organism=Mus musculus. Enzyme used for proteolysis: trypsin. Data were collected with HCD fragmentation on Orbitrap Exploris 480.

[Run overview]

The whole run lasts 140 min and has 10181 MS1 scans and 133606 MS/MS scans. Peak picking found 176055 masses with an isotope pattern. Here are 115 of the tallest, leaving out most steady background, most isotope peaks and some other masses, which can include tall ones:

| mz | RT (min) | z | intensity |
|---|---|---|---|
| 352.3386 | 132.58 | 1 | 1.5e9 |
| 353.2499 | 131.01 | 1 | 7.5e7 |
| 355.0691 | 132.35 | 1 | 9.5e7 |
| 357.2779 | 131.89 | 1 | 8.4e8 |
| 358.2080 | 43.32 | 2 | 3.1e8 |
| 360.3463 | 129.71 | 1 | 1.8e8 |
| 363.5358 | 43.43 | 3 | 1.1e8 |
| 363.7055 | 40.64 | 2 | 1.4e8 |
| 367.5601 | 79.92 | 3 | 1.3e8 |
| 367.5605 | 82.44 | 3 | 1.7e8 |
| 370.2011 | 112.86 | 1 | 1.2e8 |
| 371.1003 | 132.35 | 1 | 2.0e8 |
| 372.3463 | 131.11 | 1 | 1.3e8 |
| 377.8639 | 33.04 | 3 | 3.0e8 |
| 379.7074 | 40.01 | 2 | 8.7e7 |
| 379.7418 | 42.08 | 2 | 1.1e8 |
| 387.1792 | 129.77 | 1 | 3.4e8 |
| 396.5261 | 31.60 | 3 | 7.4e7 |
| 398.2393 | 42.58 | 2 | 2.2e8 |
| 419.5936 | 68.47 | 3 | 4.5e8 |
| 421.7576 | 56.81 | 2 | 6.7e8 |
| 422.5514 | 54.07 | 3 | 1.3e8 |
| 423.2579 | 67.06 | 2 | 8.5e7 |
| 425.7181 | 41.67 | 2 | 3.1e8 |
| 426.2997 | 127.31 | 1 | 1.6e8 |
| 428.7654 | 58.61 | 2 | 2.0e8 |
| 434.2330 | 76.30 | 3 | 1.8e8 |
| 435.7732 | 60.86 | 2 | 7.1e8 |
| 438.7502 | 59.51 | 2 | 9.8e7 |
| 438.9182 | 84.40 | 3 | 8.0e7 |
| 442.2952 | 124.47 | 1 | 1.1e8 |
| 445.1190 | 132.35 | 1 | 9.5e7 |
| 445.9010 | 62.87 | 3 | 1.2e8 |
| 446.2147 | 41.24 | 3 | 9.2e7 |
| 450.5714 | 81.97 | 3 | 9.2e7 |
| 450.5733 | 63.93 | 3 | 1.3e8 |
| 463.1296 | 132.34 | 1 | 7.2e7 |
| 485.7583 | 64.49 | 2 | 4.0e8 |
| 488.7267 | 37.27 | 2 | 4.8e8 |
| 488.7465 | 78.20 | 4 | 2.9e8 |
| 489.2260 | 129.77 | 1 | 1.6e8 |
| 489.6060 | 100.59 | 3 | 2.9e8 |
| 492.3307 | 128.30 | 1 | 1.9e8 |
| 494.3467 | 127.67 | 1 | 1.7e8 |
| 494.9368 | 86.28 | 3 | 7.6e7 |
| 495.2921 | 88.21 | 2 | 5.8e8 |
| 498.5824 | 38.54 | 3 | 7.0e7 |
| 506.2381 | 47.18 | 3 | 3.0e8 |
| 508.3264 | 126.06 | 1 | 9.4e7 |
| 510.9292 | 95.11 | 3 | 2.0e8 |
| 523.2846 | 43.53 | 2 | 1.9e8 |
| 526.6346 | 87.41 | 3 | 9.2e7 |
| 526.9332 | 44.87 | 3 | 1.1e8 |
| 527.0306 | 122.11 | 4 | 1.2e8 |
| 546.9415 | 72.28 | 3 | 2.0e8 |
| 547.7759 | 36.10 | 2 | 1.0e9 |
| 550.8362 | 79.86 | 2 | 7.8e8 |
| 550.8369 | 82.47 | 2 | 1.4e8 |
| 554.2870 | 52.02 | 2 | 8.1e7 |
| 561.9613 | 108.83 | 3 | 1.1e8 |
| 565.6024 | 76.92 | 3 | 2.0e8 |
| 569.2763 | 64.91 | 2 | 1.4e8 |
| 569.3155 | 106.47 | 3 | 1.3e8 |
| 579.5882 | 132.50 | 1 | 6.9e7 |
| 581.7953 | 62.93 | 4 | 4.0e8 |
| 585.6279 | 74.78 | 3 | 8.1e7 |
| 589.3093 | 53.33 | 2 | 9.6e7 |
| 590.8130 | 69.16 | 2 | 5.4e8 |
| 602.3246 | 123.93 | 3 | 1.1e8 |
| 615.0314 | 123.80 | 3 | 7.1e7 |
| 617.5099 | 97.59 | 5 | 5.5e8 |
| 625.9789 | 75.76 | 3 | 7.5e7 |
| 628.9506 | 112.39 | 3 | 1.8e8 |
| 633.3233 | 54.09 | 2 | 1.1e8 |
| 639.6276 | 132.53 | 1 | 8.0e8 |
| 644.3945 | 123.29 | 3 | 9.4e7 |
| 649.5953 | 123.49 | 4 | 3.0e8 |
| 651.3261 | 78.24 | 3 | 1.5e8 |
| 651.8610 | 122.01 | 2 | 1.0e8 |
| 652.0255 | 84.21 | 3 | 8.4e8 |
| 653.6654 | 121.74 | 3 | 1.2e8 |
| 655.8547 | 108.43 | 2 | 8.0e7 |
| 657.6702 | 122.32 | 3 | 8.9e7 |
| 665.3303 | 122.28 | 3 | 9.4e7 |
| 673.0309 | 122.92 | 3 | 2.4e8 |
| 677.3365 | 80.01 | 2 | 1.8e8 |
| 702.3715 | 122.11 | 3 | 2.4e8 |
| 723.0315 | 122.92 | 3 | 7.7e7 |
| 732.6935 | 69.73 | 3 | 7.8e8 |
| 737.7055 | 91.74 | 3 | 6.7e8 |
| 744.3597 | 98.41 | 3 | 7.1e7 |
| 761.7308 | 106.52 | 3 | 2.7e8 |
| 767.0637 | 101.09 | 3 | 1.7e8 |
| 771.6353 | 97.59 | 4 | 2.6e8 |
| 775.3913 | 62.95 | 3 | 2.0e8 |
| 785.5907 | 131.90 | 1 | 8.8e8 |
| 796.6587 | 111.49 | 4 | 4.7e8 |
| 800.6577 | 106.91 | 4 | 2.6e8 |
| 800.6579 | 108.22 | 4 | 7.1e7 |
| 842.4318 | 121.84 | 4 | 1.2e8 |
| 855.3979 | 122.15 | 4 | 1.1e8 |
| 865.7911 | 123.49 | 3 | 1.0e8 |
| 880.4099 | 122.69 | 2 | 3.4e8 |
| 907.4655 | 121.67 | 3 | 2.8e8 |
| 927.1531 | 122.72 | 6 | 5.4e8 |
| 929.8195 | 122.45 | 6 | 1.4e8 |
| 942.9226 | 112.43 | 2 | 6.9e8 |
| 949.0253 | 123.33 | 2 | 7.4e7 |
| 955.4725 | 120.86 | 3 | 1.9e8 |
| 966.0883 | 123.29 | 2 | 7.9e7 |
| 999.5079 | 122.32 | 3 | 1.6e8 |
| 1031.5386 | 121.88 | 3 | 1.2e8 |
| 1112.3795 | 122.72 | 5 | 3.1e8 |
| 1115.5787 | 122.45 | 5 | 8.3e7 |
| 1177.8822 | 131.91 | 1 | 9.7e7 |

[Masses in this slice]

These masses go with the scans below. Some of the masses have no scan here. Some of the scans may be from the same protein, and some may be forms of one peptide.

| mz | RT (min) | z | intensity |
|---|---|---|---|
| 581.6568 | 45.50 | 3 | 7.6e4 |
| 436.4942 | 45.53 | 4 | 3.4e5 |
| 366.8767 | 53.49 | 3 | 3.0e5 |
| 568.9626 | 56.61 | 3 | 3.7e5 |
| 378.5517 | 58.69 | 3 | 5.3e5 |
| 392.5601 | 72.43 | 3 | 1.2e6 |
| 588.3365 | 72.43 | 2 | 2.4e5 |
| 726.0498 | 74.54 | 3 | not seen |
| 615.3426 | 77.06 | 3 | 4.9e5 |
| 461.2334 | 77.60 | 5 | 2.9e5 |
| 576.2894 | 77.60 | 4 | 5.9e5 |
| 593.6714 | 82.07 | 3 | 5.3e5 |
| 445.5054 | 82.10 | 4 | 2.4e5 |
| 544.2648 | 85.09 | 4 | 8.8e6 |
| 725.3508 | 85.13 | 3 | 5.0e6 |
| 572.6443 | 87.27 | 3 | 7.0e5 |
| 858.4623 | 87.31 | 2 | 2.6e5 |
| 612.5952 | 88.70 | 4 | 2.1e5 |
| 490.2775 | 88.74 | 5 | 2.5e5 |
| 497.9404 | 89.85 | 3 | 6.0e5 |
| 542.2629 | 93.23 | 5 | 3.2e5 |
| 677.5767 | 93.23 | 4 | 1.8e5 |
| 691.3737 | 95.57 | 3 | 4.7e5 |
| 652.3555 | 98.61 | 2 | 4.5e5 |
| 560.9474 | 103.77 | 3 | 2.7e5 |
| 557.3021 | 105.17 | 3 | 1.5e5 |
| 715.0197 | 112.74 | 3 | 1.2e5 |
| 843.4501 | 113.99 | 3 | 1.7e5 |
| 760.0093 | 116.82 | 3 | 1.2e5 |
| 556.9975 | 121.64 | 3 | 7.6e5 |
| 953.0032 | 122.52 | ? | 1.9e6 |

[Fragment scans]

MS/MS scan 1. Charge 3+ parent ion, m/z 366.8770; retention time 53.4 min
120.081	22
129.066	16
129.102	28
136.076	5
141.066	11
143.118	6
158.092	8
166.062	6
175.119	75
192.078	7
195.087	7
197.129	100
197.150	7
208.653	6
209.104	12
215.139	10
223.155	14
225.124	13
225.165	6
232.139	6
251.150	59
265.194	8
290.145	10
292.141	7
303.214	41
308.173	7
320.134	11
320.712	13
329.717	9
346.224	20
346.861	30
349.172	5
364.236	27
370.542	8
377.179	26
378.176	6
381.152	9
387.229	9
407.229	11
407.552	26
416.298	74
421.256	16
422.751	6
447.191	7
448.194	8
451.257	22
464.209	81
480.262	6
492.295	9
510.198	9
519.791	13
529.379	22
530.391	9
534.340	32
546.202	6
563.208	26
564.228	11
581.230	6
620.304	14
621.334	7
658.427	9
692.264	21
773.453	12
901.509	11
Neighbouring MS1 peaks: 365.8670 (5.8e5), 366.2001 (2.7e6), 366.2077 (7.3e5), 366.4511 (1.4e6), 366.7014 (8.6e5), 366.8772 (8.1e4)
Interpreted peaks: 129.102 [y1-H2O] | 208.653 [y3++] | 265.194 [y4++] | 303.214 [y2] | 320.712 [y5-H2O++] | 329.717 [y5++] | 416.298 [y3] | 421.256 [y7-NH3++] | 529.379 [y4] | 658.427 [y5]
Putative IDs:
#1 (pyro)-QESLELIRK, 0.90

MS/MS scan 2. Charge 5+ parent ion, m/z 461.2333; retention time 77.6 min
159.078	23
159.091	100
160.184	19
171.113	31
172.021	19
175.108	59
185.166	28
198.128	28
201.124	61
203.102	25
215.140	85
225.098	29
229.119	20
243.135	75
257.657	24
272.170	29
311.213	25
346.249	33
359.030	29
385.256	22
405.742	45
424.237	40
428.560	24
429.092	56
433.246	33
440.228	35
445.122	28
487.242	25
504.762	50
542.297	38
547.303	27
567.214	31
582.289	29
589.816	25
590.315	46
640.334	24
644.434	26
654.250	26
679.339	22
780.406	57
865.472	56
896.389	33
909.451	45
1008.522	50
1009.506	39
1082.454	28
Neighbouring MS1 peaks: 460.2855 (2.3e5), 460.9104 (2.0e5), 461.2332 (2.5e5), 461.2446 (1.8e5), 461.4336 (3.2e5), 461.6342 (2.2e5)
Interpreted peaks: 159.091 [Imm-W] | 215.140 [a2] | 243.135 [b2] | 311.213 [y5++] | 346.249 [y3] | 424.237 [y7-H2O++] | 433.246 [y7++] | 542.297 [b4] | 547.303 [y9++] | 640.334 [y11++] | 865.472 [y7]
Putative IDs:
#1 IEWLESHQDADIEDFKAKK, 0.90

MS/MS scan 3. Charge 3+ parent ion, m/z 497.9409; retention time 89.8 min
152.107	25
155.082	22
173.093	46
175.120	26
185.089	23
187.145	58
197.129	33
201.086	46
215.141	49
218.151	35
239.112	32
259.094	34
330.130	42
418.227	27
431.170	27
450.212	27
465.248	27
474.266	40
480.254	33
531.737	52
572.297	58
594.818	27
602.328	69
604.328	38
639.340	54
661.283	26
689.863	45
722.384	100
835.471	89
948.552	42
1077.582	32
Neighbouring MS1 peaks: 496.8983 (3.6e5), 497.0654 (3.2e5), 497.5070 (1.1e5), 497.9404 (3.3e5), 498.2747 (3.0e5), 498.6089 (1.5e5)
Interpreted peaks: 155.082 [TA-H2O internal] | 173.093 [TA internal] | 187.145 [a2] | 197.129 [b2-H2O] | 201.086 [AE internal] | 215.141 [b2] | 218.151 [y2] | 259.094 [EE internal] | 330.130 [AEE internal] | 480.254 [y4] | 594.818 [y10-H2O++] | 639.340 [y11++] | 689.863 [y12++] | 722.384 [y6] | 835.471 [y7] | 948.552 [y8] | 1077.582 [y9]
Putative IDs:
#1 LTAEELLNKDFAK, 0.99

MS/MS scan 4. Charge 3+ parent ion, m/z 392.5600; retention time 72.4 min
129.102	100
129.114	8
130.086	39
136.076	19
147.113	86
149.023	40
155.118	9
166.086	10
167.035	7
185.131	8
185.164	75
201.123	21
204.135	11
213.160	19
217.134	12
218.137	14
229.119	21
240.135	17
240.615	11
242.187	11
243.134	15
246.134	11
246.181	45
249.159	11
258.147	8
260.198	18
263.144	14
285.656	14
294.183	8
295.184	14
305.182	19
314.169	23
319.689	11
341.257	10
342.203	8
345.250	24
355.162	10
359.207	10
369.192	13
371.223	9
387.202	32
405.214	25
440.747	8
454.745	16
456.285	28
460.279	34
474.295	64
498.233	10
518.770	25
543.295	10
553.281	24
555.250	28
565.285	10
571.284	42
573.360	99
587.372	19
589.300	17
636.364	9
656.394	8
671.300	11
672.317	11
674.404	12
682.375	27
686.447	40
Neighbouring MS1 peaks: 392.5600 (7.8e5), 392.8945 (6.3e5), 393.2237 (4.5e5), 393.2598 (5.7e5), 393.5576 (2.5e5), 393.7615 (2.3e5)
Interpreted peaks: 129.102 [y1-H2O] | 130.086 [y1-NH3] | 147.113 [y1] | 240.135 [b2-H2O] | 246.181 [y2] | 258.147 [b2] | 342.203 [IEV internal] | 345.250 [y3] | 387.202 [b3-H2O] | 405.214 [b3] | 456.285 [y4-H2O] | 474.295 [y4] | 571.284 [b5-H2O] | 587.372 [y5] | 589.300 [b5] | 656.394 [y6-H2O] | 674.404 [y6]
Putative IDs:
#1 EKFPSIEVVK, 0.99

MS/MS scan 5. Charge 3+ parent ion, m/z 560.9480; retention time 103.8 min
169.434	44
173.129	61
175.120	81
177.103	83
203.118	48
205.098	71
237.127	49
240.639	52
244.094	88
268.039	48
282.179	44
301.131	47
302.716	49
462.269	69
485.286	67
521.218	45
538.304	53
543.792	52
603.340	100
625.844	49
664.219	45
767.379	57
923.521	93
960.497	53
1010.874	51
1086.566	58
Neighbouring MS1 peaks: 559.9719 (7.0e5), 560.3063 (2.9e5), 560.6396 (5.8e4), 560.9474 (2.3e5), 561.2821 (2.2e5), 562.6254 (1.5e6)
Interpreted peaks: 177.103 [a2] | 205.098 [b2] | 462.269 [y8++] | 543.792 [y9++] | 767.379 [y13++] | 923.521 [y8] | 1086.566 [y9]
Putative IDs:
#1 FGFNEYSSLKDFVK, 0.90

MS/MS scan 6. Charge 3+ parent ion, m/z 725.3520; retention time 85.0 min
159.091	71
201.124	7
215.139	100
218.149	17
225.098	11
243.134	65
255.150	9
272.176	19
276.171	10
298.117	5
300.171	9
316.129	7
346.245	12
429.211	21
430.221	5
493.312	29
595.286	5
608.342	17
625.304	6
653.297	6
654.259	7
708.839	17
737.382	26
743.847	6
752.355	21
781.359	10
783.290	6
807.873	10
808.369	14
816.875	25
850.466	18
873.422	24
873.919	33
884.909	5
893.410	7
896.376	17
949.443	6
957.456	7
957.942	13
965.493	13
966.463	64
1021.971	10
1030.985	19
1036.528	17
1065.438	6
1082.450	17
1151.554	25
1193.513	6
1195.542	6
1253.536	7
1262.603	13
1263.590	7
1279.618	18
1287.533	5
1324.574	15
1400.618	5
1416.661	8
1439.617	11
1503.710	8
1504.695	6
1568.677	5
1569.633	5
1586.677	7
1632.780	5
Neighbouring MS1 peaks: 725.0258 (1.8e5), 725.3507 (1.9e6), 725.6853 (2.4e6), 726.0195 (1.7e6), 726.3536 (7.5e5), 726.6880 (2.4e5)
Compared with scan 2, this peptide measures about 128.10 Da lighter. The peaks in common include that scan's b2. Shifted by that mass: that scan's y3 to 218.149 (y2 here), y7 to 737.382 (y6 here).
Interpreted peaks: 159.091 [Imm-W] | 201.124 [y2-NH3] | 215.139 [a2] | 218.149 [y2] | 225.098 [SH internal] | 243.134 [b2] | 272.176 [WL-CO internal] | 276.171 [FK internal] | 298.117 [EW-H2O internal] | 300.171 [WL internal] | 316.129 [EW internal] | 346.245 [y3] | 429.211 [b3] | 493.312 [y4] | 608.342 [y5] | 708.839 [y12++] | 737.382 [y6] | 743.847 [y13-NH3++] | 752.355 [y13++] | 807.873 [y14-H2O++] | 808.369 [y14-NH3++] | 816.875 [y14++] | 850.466 [y7] | 873.422 [y15++] | 873.919 [y15++ M+1] | 957.456 [y16-H2O++] | 957.942 [y16-NH3++] | 965.493 [y8] | 966.463 [y16++] | 1021.971 [y17-H2O++] | 1030.985 [y17++] | 1036.528 [y9] | 1151.554 [y10] | 1262.603 [y11-NH3] | 1279.618 [y11] | 1324.574 [b11] | 1416.661 [y12] | 1503.710 [y13]
Putative IDs:
#1 IEWLESHQDADIEDFKAK, 0.99

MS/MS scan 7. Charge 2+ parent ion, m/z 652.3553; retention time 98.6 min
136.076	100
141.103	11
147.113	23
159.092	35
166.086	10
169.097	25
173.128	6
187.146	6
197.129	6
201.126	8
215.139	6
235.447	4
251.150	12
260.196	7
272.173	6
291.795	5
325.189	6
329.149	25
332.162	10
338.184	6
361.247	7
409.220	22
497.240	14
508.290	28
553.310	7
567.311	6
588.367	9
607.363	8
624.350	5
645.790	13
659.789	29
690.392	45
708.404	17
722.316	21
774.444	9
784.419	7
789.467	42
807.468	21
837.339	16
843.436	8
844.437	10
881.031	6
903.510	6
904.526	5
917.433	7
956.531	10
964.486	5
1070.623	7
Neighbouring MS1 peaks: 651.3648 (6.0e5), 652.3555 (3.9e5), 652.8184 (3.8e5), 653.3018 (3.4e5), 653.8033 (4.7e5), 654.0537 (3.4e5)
Interpreted peaks: 136.076 [Imm-Y] | 141.103 [PA-CO internal] | 166.086 [y1] | 169.097 [PA internal] | 173.128 [a2] | 197.129 [VP internal] | 201.126 [b2] | 329.149 [y2] | 332.162 [PAY internal] | 338.184 [b3] | 409.220 [b4] | 497.240 [y4] | 508.290 [b5] | 607.363 [b6] | 690.392 [b7-H2O] | 708.404 [b7] | 789.467 [b8-H2O] | 807.468 [b8] | 904.526 [b9]
Putative IDs:
#1 VTHAVVTVPAYF, 0.99

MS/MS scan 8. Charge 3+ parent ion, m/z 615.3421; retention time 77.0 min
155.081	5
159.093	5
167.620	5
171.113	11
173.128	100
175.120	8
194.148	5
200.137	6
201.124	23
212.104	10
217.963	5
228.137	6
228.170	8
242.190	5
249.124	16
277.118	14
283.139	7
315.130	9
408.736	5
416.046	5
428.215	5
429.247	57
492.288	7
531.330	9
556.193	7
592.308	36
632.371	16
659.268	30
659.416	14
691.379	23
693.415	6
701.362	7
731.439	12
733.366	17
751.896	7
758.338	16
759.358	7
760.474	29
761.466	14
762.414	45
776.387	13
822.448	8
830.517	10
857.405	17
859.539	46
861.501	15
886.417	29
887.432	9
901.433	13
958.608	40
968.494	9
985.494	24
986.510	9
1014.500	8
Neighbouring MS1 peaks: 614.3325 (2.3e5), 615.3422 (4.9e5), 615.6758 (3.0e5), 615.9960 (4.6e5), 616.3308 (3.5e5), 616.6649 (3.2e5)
Interpreted peaks: 173.128 [a2] | 201.124 [b2] | 315.130 [AEN internal] | 428.215 [AENI internal] | 659.416 [y6] | 693.415 [y13++] | 760.474 [y7] | 822.448 [y15++] | 859.539 [y8] | 886.417 [b8] | 958.608 [y9] | 985.494 [b9]
Putative IDs:
#1 TVEEAENIVVTTGVVRK, 0.90

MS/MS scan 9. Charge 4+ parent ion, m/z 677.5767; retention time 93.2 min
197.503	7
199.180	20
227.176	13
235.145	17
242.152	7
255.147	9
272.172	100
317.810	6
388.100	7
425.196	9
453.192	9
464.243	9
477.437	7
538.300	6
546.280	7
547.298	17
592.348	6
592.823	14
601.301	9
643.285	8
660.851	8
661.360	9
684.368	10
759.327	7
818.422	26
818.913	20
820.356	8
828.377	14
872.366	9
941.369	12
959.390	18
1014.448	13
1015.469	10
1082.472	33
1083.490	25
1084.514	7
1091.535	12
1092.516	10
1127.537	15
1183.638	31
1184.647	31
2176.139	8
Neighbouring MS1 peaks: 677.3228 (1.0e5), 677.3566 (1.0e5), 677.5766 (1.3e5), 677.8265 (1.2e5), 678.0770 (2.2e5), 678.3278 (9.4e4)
Interpreted peaks: 453.192 [PSMH internal] | 547.298 [y5] | 643.285 [b6] | 660.851 [y12++] | 684.368 [y6] | 818.422 [y15++] | 872.366 [b8] | 941.369 [b9-H2O] | 959.390 [b9] | 1183.638 [y11] | 1184.647 [y11 M+1]
Putative IDs:
#1 LGDHGYDNSLPSMHPFLAAHGPAFR, 0.90

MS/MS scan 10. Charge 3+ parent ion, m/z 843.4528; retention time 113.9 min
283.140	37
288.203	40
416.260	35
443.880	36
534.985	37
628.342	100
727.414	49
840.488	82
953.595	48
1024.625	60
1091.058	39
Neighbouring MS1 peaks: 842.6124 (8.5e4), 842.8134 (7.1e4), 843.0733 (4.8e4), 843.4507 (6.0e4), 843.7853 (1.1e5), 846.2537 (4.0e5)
Interpreted peaks: 416.260 [y3] | 628.342 [y5] | 727.414 [y6] | 840.488 [y7] | 953.595 [y8] | 1024.625 [y9]
Putative IDs:
#1 AGVKPDAPDQEPEGLALLVPDIQR, 0.90

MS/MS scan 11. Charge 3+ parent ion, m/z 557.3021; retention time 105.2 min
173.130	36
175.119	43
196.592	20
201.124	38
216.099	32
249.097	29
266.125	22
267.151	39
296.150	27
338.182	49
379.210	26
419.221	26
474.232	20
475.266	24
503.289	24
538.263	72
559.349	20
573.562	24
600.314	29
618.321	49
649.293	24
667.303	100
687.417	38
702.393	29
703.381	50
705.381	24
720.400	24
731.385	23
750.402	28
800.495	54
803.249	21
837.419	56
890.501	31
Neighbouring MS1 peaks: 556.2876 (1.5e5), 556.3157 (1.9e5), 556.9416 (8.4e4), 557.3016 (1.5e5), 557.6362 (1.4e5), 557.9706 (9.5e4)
Interpreted peaks: 175.119 [y1] | 249.097 [b2-NH3] | 266.125 [b2] | 338.182 [y2] | 379.210 [b3] | 475.266 [b4-NH3] | 538.263 [y4] | 649.293 [y5-H2O] | 667.303 [y5] | 702.393 [b6-H2O] | 703.381 [b6-NH3] | 720.400 [b6] | 837.419 [y7] | 890.501 [b8]
Putative IDs:
#1 QHLLLDLGLEAEYR, 0.99

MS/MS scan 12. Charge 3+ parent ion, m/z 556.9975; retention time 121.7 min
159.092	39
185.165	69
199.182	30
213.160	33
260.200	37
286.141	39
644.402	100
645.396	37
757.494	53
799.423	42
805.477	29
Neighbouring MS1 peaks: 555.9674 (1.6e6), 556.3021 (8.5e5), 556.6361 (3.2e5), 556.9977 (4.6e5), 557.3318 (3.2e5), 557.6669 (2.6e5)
Interpreted peaks: 185.165 [a2] | 213.160 [b2] | 260.200 [y2] | 286.141 [IGD internal] | 644.402 [y6] | 757.494 [y7] | 799.423 [b7]
Putative IDs:
#1 VLKEVDDLIGDIVLK, 0.90

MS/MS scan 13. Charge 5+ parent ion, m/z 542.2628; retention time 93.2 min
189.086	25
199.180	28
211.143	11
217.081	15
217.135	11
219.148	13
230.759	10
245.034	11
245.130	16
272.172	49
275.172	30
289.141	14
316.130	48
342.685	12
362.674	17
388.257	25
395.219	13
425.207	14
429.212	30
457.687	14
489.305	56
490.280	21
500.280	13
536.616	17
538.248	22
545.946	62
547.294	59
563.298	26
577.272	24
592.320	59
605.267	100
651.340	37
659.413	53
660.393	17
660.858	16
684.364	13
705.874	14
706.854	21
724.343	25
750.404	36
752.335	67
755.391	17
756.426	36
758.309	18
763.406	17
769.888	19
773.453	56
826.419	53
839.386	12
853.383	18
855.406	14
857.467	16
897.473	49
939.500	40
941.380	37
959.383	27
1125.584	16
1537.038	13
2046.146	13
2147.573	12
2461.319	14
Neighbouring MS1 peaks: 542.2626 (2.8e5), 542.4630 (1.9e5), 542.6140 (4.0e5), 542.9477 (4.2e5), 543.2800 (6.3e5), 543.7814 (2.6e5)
The same neutral mass as scan 9, at another charge and at about the same time. The peaks in common include that scan's b9, y5, y6 and y12++.
Interpreted peaks: 316.130 [PSM internal] | 342.685 [y6++] | 395.219 [y11+++] | 490.280 [y4] | 545.946 [y15+++] | 547.294 [y5] | 592.320 [y11++] | 660.858 [y12++] | 684.364 [y6] | 755.391 [y7] | 758.309 [b7] | 769.888 [y14++] | 826.419 [y8] | 939.500 [y9] | 941.380 [b9-H2O] | 959.383 [b9]
Putative IDs:
#1 LGDHGYDNSLPSMHPFLAAHGPAFR, 0.99

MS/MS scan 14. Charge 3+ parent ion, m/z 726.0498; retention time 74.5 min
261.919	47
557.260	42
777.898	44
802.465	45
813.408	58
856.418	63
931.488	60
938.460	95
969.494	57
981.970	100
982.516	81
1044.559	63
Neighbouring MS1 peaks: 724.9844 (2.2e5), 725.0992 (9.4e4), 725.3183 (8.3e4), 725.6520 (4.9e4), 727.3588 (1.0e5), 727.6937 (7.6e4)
Interpreted peaks: 802.465 [y8] | 856.418 [b8] | 931.488 [y9] | 969.494 [b9] | 1044.559 [y10]
Putative IDs:
#1 ERVEAGDVIYIEANSGAVKR, 0.90

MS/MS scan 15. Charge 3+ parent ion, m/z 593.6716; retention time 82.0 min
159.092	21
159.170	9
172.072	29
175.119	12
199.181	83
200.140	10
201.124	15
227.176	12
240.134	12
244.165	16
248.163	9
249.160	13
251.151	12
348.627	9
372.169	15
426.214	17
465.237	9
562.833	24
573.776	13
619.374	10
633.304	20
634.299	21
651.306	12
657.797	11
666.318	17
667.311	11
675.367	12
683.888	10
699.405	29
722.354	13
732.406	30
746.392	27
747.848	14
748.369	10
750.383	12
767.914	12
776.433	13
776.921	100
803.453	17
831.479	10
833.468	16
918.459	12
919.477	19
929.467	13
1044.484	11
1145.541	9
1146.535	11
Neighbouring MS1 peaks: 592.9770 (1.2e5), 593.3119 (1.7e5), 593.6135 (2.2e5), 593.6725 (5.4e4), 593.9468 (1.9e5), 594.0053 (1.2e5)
Interpreted peaks: 199.181 [a2] | 201.124 [y4-NH3++] | 227.176 [b2] | 562.833 [y10++] | 619.374 [y11++] | 675.367 [y6] | 683.888 [y12++] | 767.914 [y14-H2O++] | 776.921 [y14++] | 803.453 [y7] | 833.468 [y15++]
Putative IDs:
#1 LIGEELAHLKEQSALK, 0.90

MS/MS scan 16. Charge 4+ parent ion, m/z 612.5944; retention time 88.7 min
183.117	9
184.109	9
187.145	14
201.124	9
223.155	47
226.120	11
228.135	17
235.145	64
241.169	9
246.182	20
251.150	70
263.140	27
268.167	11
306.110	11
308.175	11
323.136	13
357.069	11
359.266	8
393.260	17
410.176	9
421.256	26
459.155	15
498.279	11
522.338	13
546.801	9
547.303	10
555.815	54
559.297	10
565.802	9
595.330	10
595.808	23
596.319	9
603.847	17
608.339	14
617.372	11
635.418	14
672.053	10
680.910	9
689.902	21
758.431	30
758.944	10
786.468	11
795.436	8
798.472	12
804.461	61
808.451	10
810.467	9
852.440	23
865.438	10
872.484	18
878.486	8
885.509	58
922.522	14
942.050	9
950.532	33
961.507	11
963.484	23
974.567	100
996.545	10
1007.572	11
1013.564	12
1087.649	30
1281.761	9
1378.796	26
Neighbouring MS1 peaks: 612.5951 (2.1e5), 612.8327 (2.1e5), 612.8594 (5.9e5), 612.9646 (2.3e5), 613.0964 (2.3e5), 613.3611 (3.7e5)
Interpreted peaks: 235.145 [a2] | 263.140 [b2] | 268.167 [GPI internal] | 308.175 [y8+++] | 608.339 [precursor-NH3++++] | 689.902 [b13++] | 758.431 [y13++] | 872.484 [y15++] | 922.522 [y8] | 950.532 [y17++] | 1281.761 [y11] | 1378.796 [b13]
Putative IDs:
#1 YVATLGVEVHPLVFHTNRGPIK, 0.90

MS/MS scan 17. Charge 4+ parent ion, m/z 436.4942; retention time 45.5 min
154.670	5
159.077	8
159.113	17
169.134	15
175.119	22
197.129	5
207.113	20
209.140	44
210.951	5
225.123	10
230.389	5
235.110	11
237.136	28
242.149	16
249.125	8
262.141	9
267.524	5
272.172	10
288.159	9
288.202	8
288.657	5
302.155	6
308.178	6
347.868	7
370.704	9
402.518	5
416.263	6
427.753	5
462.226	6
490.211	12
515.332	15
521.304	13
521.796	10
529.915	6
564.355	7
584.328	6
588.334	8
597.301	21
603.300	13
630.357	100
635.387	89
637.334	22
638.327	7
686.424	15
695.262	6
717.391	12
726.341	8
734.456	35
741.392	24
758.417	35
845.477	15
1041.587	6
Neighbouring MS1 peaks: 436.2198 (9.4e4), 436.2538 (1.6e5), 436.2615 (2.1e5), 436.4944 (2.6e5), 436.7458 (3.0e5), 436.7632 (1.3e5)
Interpreted peaks: 159.077 [b2] | 262.141 [y2] | 302.155 [b6++] | 347.868 [y9+++] | 462.226 [a5] | 490.211 [b5] | 521.304 [y9++] | 588.334 [y5] | 603.300 [b6] | 717.391 [y6] | 845.477 [y7] | 1041.587 [y9]
Putative IDs:
#1 SAGHHLVPVKENLVDK, 0.90

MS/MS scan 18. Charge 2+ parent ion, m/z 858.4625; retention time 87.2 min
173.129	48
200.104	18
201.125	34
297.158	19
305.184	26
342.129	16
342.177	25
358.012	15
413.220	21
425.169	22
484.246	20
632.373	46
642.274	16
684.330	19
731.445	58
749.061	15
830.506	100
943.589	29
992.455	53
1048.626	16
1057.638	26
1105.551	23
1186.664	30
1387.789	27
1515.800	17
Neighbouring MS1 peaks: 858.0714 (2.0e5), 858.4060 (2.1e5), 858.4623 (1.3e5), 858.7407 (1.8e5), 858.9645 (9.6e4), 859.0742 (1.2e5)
Relative to scan 8, this peptide measures about 128.09 Da lighter. The peaks in common include scan 8's b2. Moved by the same mass: scan 8's y7 to 632.373 (y6 here), y8 to 731.445 (y7 here), y9 to 830.506 (y8 here).
Interpreted peaks: 173.129 [a2] | 201.125 [b2] | 632.373 [y6] | 731.445 [y7] | 830.506 [y8] | 943.589 [y9] | 1057.638 [y10] | 1186.664 [y11] | 1515.800 [y14]
Putative IDs:
#1 TVEEAENIVVTTGVVR, 0.90

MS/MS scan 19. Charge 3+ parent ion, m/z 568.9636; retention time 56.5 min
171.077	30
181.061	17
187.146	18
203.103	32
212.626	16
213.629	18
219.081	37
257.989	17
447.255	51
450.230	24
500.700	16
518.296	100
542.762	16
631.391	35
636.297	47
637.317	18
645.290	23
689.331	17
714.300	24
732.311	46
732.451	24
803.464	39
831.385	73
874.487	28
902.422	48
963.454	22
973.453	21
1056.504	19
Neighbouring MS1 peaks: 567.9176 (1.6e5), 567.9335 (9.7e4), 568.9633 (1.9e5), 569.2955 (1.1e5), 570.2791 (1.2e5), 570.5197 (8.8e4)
Interpreted peaks: 447.255 [y4] | 518.296 [y5] | 645.290 [b6] | 714.300 [b7-H2O] | 732.311 [b7] | 803.464 [y8] | 831.385 [b8] | 874.487 [y9] | 902.422 [b9] | 973.453 [b10] | 1056.504 [b11-H2O]
Putative IDs:
#1 KGSEQDSVAATLATAQK, 0.90

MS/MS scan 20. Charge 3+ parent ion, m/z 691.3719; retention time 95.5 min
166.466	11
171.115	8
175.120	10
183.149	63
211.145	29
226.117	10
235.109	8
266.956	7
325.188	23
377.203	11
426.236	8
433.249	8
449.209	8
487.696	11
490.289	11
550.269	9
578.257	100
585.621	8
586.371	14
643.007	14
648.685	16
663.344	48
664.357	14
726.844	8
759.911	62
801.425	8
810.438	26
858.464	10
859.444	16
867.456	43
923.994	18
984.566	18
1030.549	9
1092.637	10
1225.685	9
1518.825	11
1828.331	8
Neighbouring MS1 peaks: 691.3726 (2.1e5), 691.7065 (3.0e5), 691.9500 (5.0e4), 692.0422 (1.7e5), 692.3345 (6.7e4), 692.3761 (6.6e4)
Interpreted peaks: 226.117 [b3] | 325.188 [PLN internal] | 377.203 [y3] | 426.236 [PLNT internal] | 490.289 [y4] | 648.685 [y17+++] | 759.911 [y13++] | 801.425 [y14-H2O++] | 810.438 [y14++] | 858.464 [y15-H2O++] | 867.456 [y15++] | 923.994 [y16++] | 1518.825 [y13]
Putative IDs:
#1 GAPLNTPVTEDRFAILTEK, 0.90

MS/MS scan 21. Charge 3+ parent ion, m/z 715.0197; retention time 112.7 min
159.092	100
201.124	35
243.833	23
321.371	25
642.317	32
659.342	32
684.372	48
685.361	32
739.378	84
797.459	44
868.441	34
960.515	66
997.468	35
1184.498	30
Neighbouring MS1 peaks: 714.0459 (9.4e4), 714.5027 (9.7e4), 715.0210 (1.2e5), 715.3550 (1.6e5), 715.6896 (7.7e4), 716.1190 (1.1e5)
Interpreted peaks: 159.092 [Imm-W] | 201.124 [VT internal] | 642.317 [y6] | 684.372 [b7] | 739.378 [y7] | 797.459 [b8] | 960.515 [b9] | 997.468 [y9]
Putative IDs:
#1 PPVTFAALYWEEPDVSGHK, 0.90

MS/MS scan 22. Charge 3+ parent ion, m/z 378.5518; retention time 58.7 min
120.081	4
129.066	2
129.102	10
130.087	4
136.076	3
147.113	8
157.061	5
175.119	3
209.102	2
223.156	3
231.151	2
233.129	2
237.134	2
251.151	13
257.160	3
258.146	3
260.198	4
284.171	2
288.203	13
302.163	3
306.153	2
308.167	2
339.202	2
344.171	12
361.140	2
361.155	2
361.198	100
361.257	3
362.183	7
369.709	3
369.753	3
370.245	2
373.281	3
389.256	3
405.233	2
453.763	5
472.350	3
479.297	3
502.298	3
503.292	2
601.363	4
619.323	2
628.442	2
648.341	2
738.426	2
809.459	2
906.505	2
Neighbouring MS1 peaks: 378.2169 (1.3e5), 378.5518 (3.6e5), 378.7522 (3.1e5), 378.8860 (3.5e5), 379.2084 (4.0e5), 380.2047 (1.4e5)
Interpreted peaks: 129.066 [b2] | 175.119 [y1] | 209.102 [AH internal] | 237.134 [HV internal] | 288.203 [y2] | 306.153 [PAH internal] | 361.198 [y6-NH3++] | 369.709 [y6++] | 405.233 [y7++] | 453.763 [y8++] | 502.298 [y4] | 503.292 [y9++] | 601.363 [y5] | 738.426 [y6] | 809.459 [y7] | 906.505 [y8]
Putative IDs:
#1 AGVPAHVVDLR, 0.99

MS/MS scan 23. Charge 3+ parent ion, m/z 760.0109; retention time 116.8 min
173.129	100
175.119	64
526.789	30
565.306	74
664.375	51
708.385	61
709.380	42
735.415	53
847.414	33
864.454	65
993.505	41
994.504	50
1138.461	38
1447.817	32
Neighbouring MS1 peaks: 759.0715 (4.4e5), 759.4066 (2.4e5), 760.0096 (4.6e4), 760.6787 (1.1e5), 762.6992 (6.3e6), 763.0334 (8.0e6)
Interpreted peaks: 173.129 [a2] | 175.119 [y1] | 565.306 [y4] | 664.375 [y5] | 735.415 [y6] | 847.414 [y7-NH3] | 864.454 [y7] | 993.505 [y8] | 994.504 [y8 M+1] | 1138.461 [b9]
Putative IDs:
#1 SIETMHM(ox)EYFEEAVNYLR, 0.55
#2 SIETM(ox)HMEYFEEAVNYLR, 0.35

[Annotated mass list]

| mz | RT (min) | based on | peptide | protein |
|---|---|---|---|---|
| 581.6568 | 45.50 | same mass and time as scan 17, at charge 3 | SAGHHLVPVKENLVDK | Xpnpep1 |
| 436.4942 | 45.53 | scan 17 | SAGHHLVPVKENLVDK | Xpnpep1 |
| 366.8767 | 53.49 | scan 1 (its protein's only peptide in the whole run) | (pyro)-QESLELIRK | C3 of Bos taurus, a contaminant (rests on one peptide) |
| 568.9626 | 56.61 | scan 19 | KGSEQDSVAATLATAQK | Cc2d1b |
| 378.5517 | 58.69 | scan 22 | AGVPAHVVDLR | Tha1 |
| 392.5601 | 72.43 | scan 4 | EKFPSIEVVK | Tifa |
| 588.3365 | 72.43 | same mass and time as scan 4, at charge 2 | EKFPSIEVVK | Tifa |
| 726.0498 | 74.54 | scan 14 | ERVEAGDVIYIEANSGAVKR | Ruvbl1 |
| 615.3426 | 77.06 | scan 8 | TVEEAENIVVTTGVVRK | Sncg |
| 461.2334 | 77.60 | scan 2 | IEWLESHQDADIEDFKAKK | Hspa5 |
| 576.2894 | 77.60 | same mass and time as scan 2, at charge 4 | IEWLESHQDADIEDFKAKK | Hspa5 |
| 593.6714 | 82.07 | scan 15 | LIGEELAHLKEQSALK | Atxn3 |
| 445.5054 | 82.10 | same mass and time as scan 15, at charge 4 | LIGEELAHLKEQSALK | Atxn3 |
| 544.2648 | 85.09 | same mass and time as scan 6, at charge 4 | IEWLESHQDADIEDFKAK | Hspa5 |
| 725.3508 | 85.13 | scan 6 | IEWLESHQDADIEDFKAK | Hspa5 |
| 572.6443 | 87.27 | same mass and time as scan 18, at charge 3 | TVEEAENIVVTTGVVR | Sncg |
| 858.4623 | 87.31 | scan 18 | TVEEAENIVVTTGVVR | Sncg |
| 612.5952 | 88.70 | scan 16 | YVATLGVEVHPLVFHTNRGPIK | Ran |
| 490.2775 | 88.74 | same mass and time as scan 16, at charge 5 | YVATLGVEVHPLVFHTNRGPIK | Ran |
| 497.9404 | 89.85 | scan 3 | LTAEELLNKDFAK | Aak1 |
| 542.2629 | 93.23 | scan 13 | LGDHGYDNSLPSMHPFLAAHGPAFR | Enpp4 |
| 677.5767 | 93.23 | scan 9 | LGDHGYDNSLPSMHPFLAAHGPAFR | Enpp4 |
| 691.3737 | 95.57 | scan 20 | GAPLNTPVTEDRFAILTEK | Etfdh |
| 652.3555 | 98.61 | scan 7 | VTHAVVTVPAYF | Hspa5 |
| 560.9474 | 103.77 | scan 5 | FGFNEYSSLKDFVK | Dapp1 |
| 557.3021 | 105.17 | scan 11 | QHLLLDLGLEAEYR | Xpnpep1 |
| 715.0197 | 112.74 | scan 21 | PPVTFAALYWEEPDVSGHK | Enpp4 |
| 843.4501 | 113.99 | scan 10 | AGVKPDAPDQEPEGLALLVPDIQR | Birc6 |
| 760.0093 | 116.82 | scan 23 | SIETMHM(ox)EYFEEAVNYLR (site uncertain) | Acot2 |
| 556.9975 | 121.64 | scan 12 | VLKEVDDLIGDIVLK | Enpp4 |
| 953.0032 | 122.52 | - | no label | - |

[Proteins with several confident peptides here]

- Scans 2, 6 and 7: 3 peptides of Endoplasmic reticulum chaperone BiP (Hspa5, P20029). These scans cover residues 166-177 and 603-621 of its 655 residues.
- Scans 8 and 18: 2 peptides of Gamma-synuclein (Sncg, Q9Z0F7). These scans cover residues 81-97 of its 123 residues.
- Scans 9, 12, 13 and 21: 3 peptides of Bis(5'-adenosyl)-triphosphatase enpp4 (Enpp4, Q8BTJ4). These scans cover residues 179-197, 209-223 and 336-360 of its 456 residues.
- Scans 11 and 17: 2 peptides of Xaa-Pro aminopeptidase 1 (Xpnpep1, Q6P1B1). These scans cover residues 138-153 and 249-262 of its 623 residues.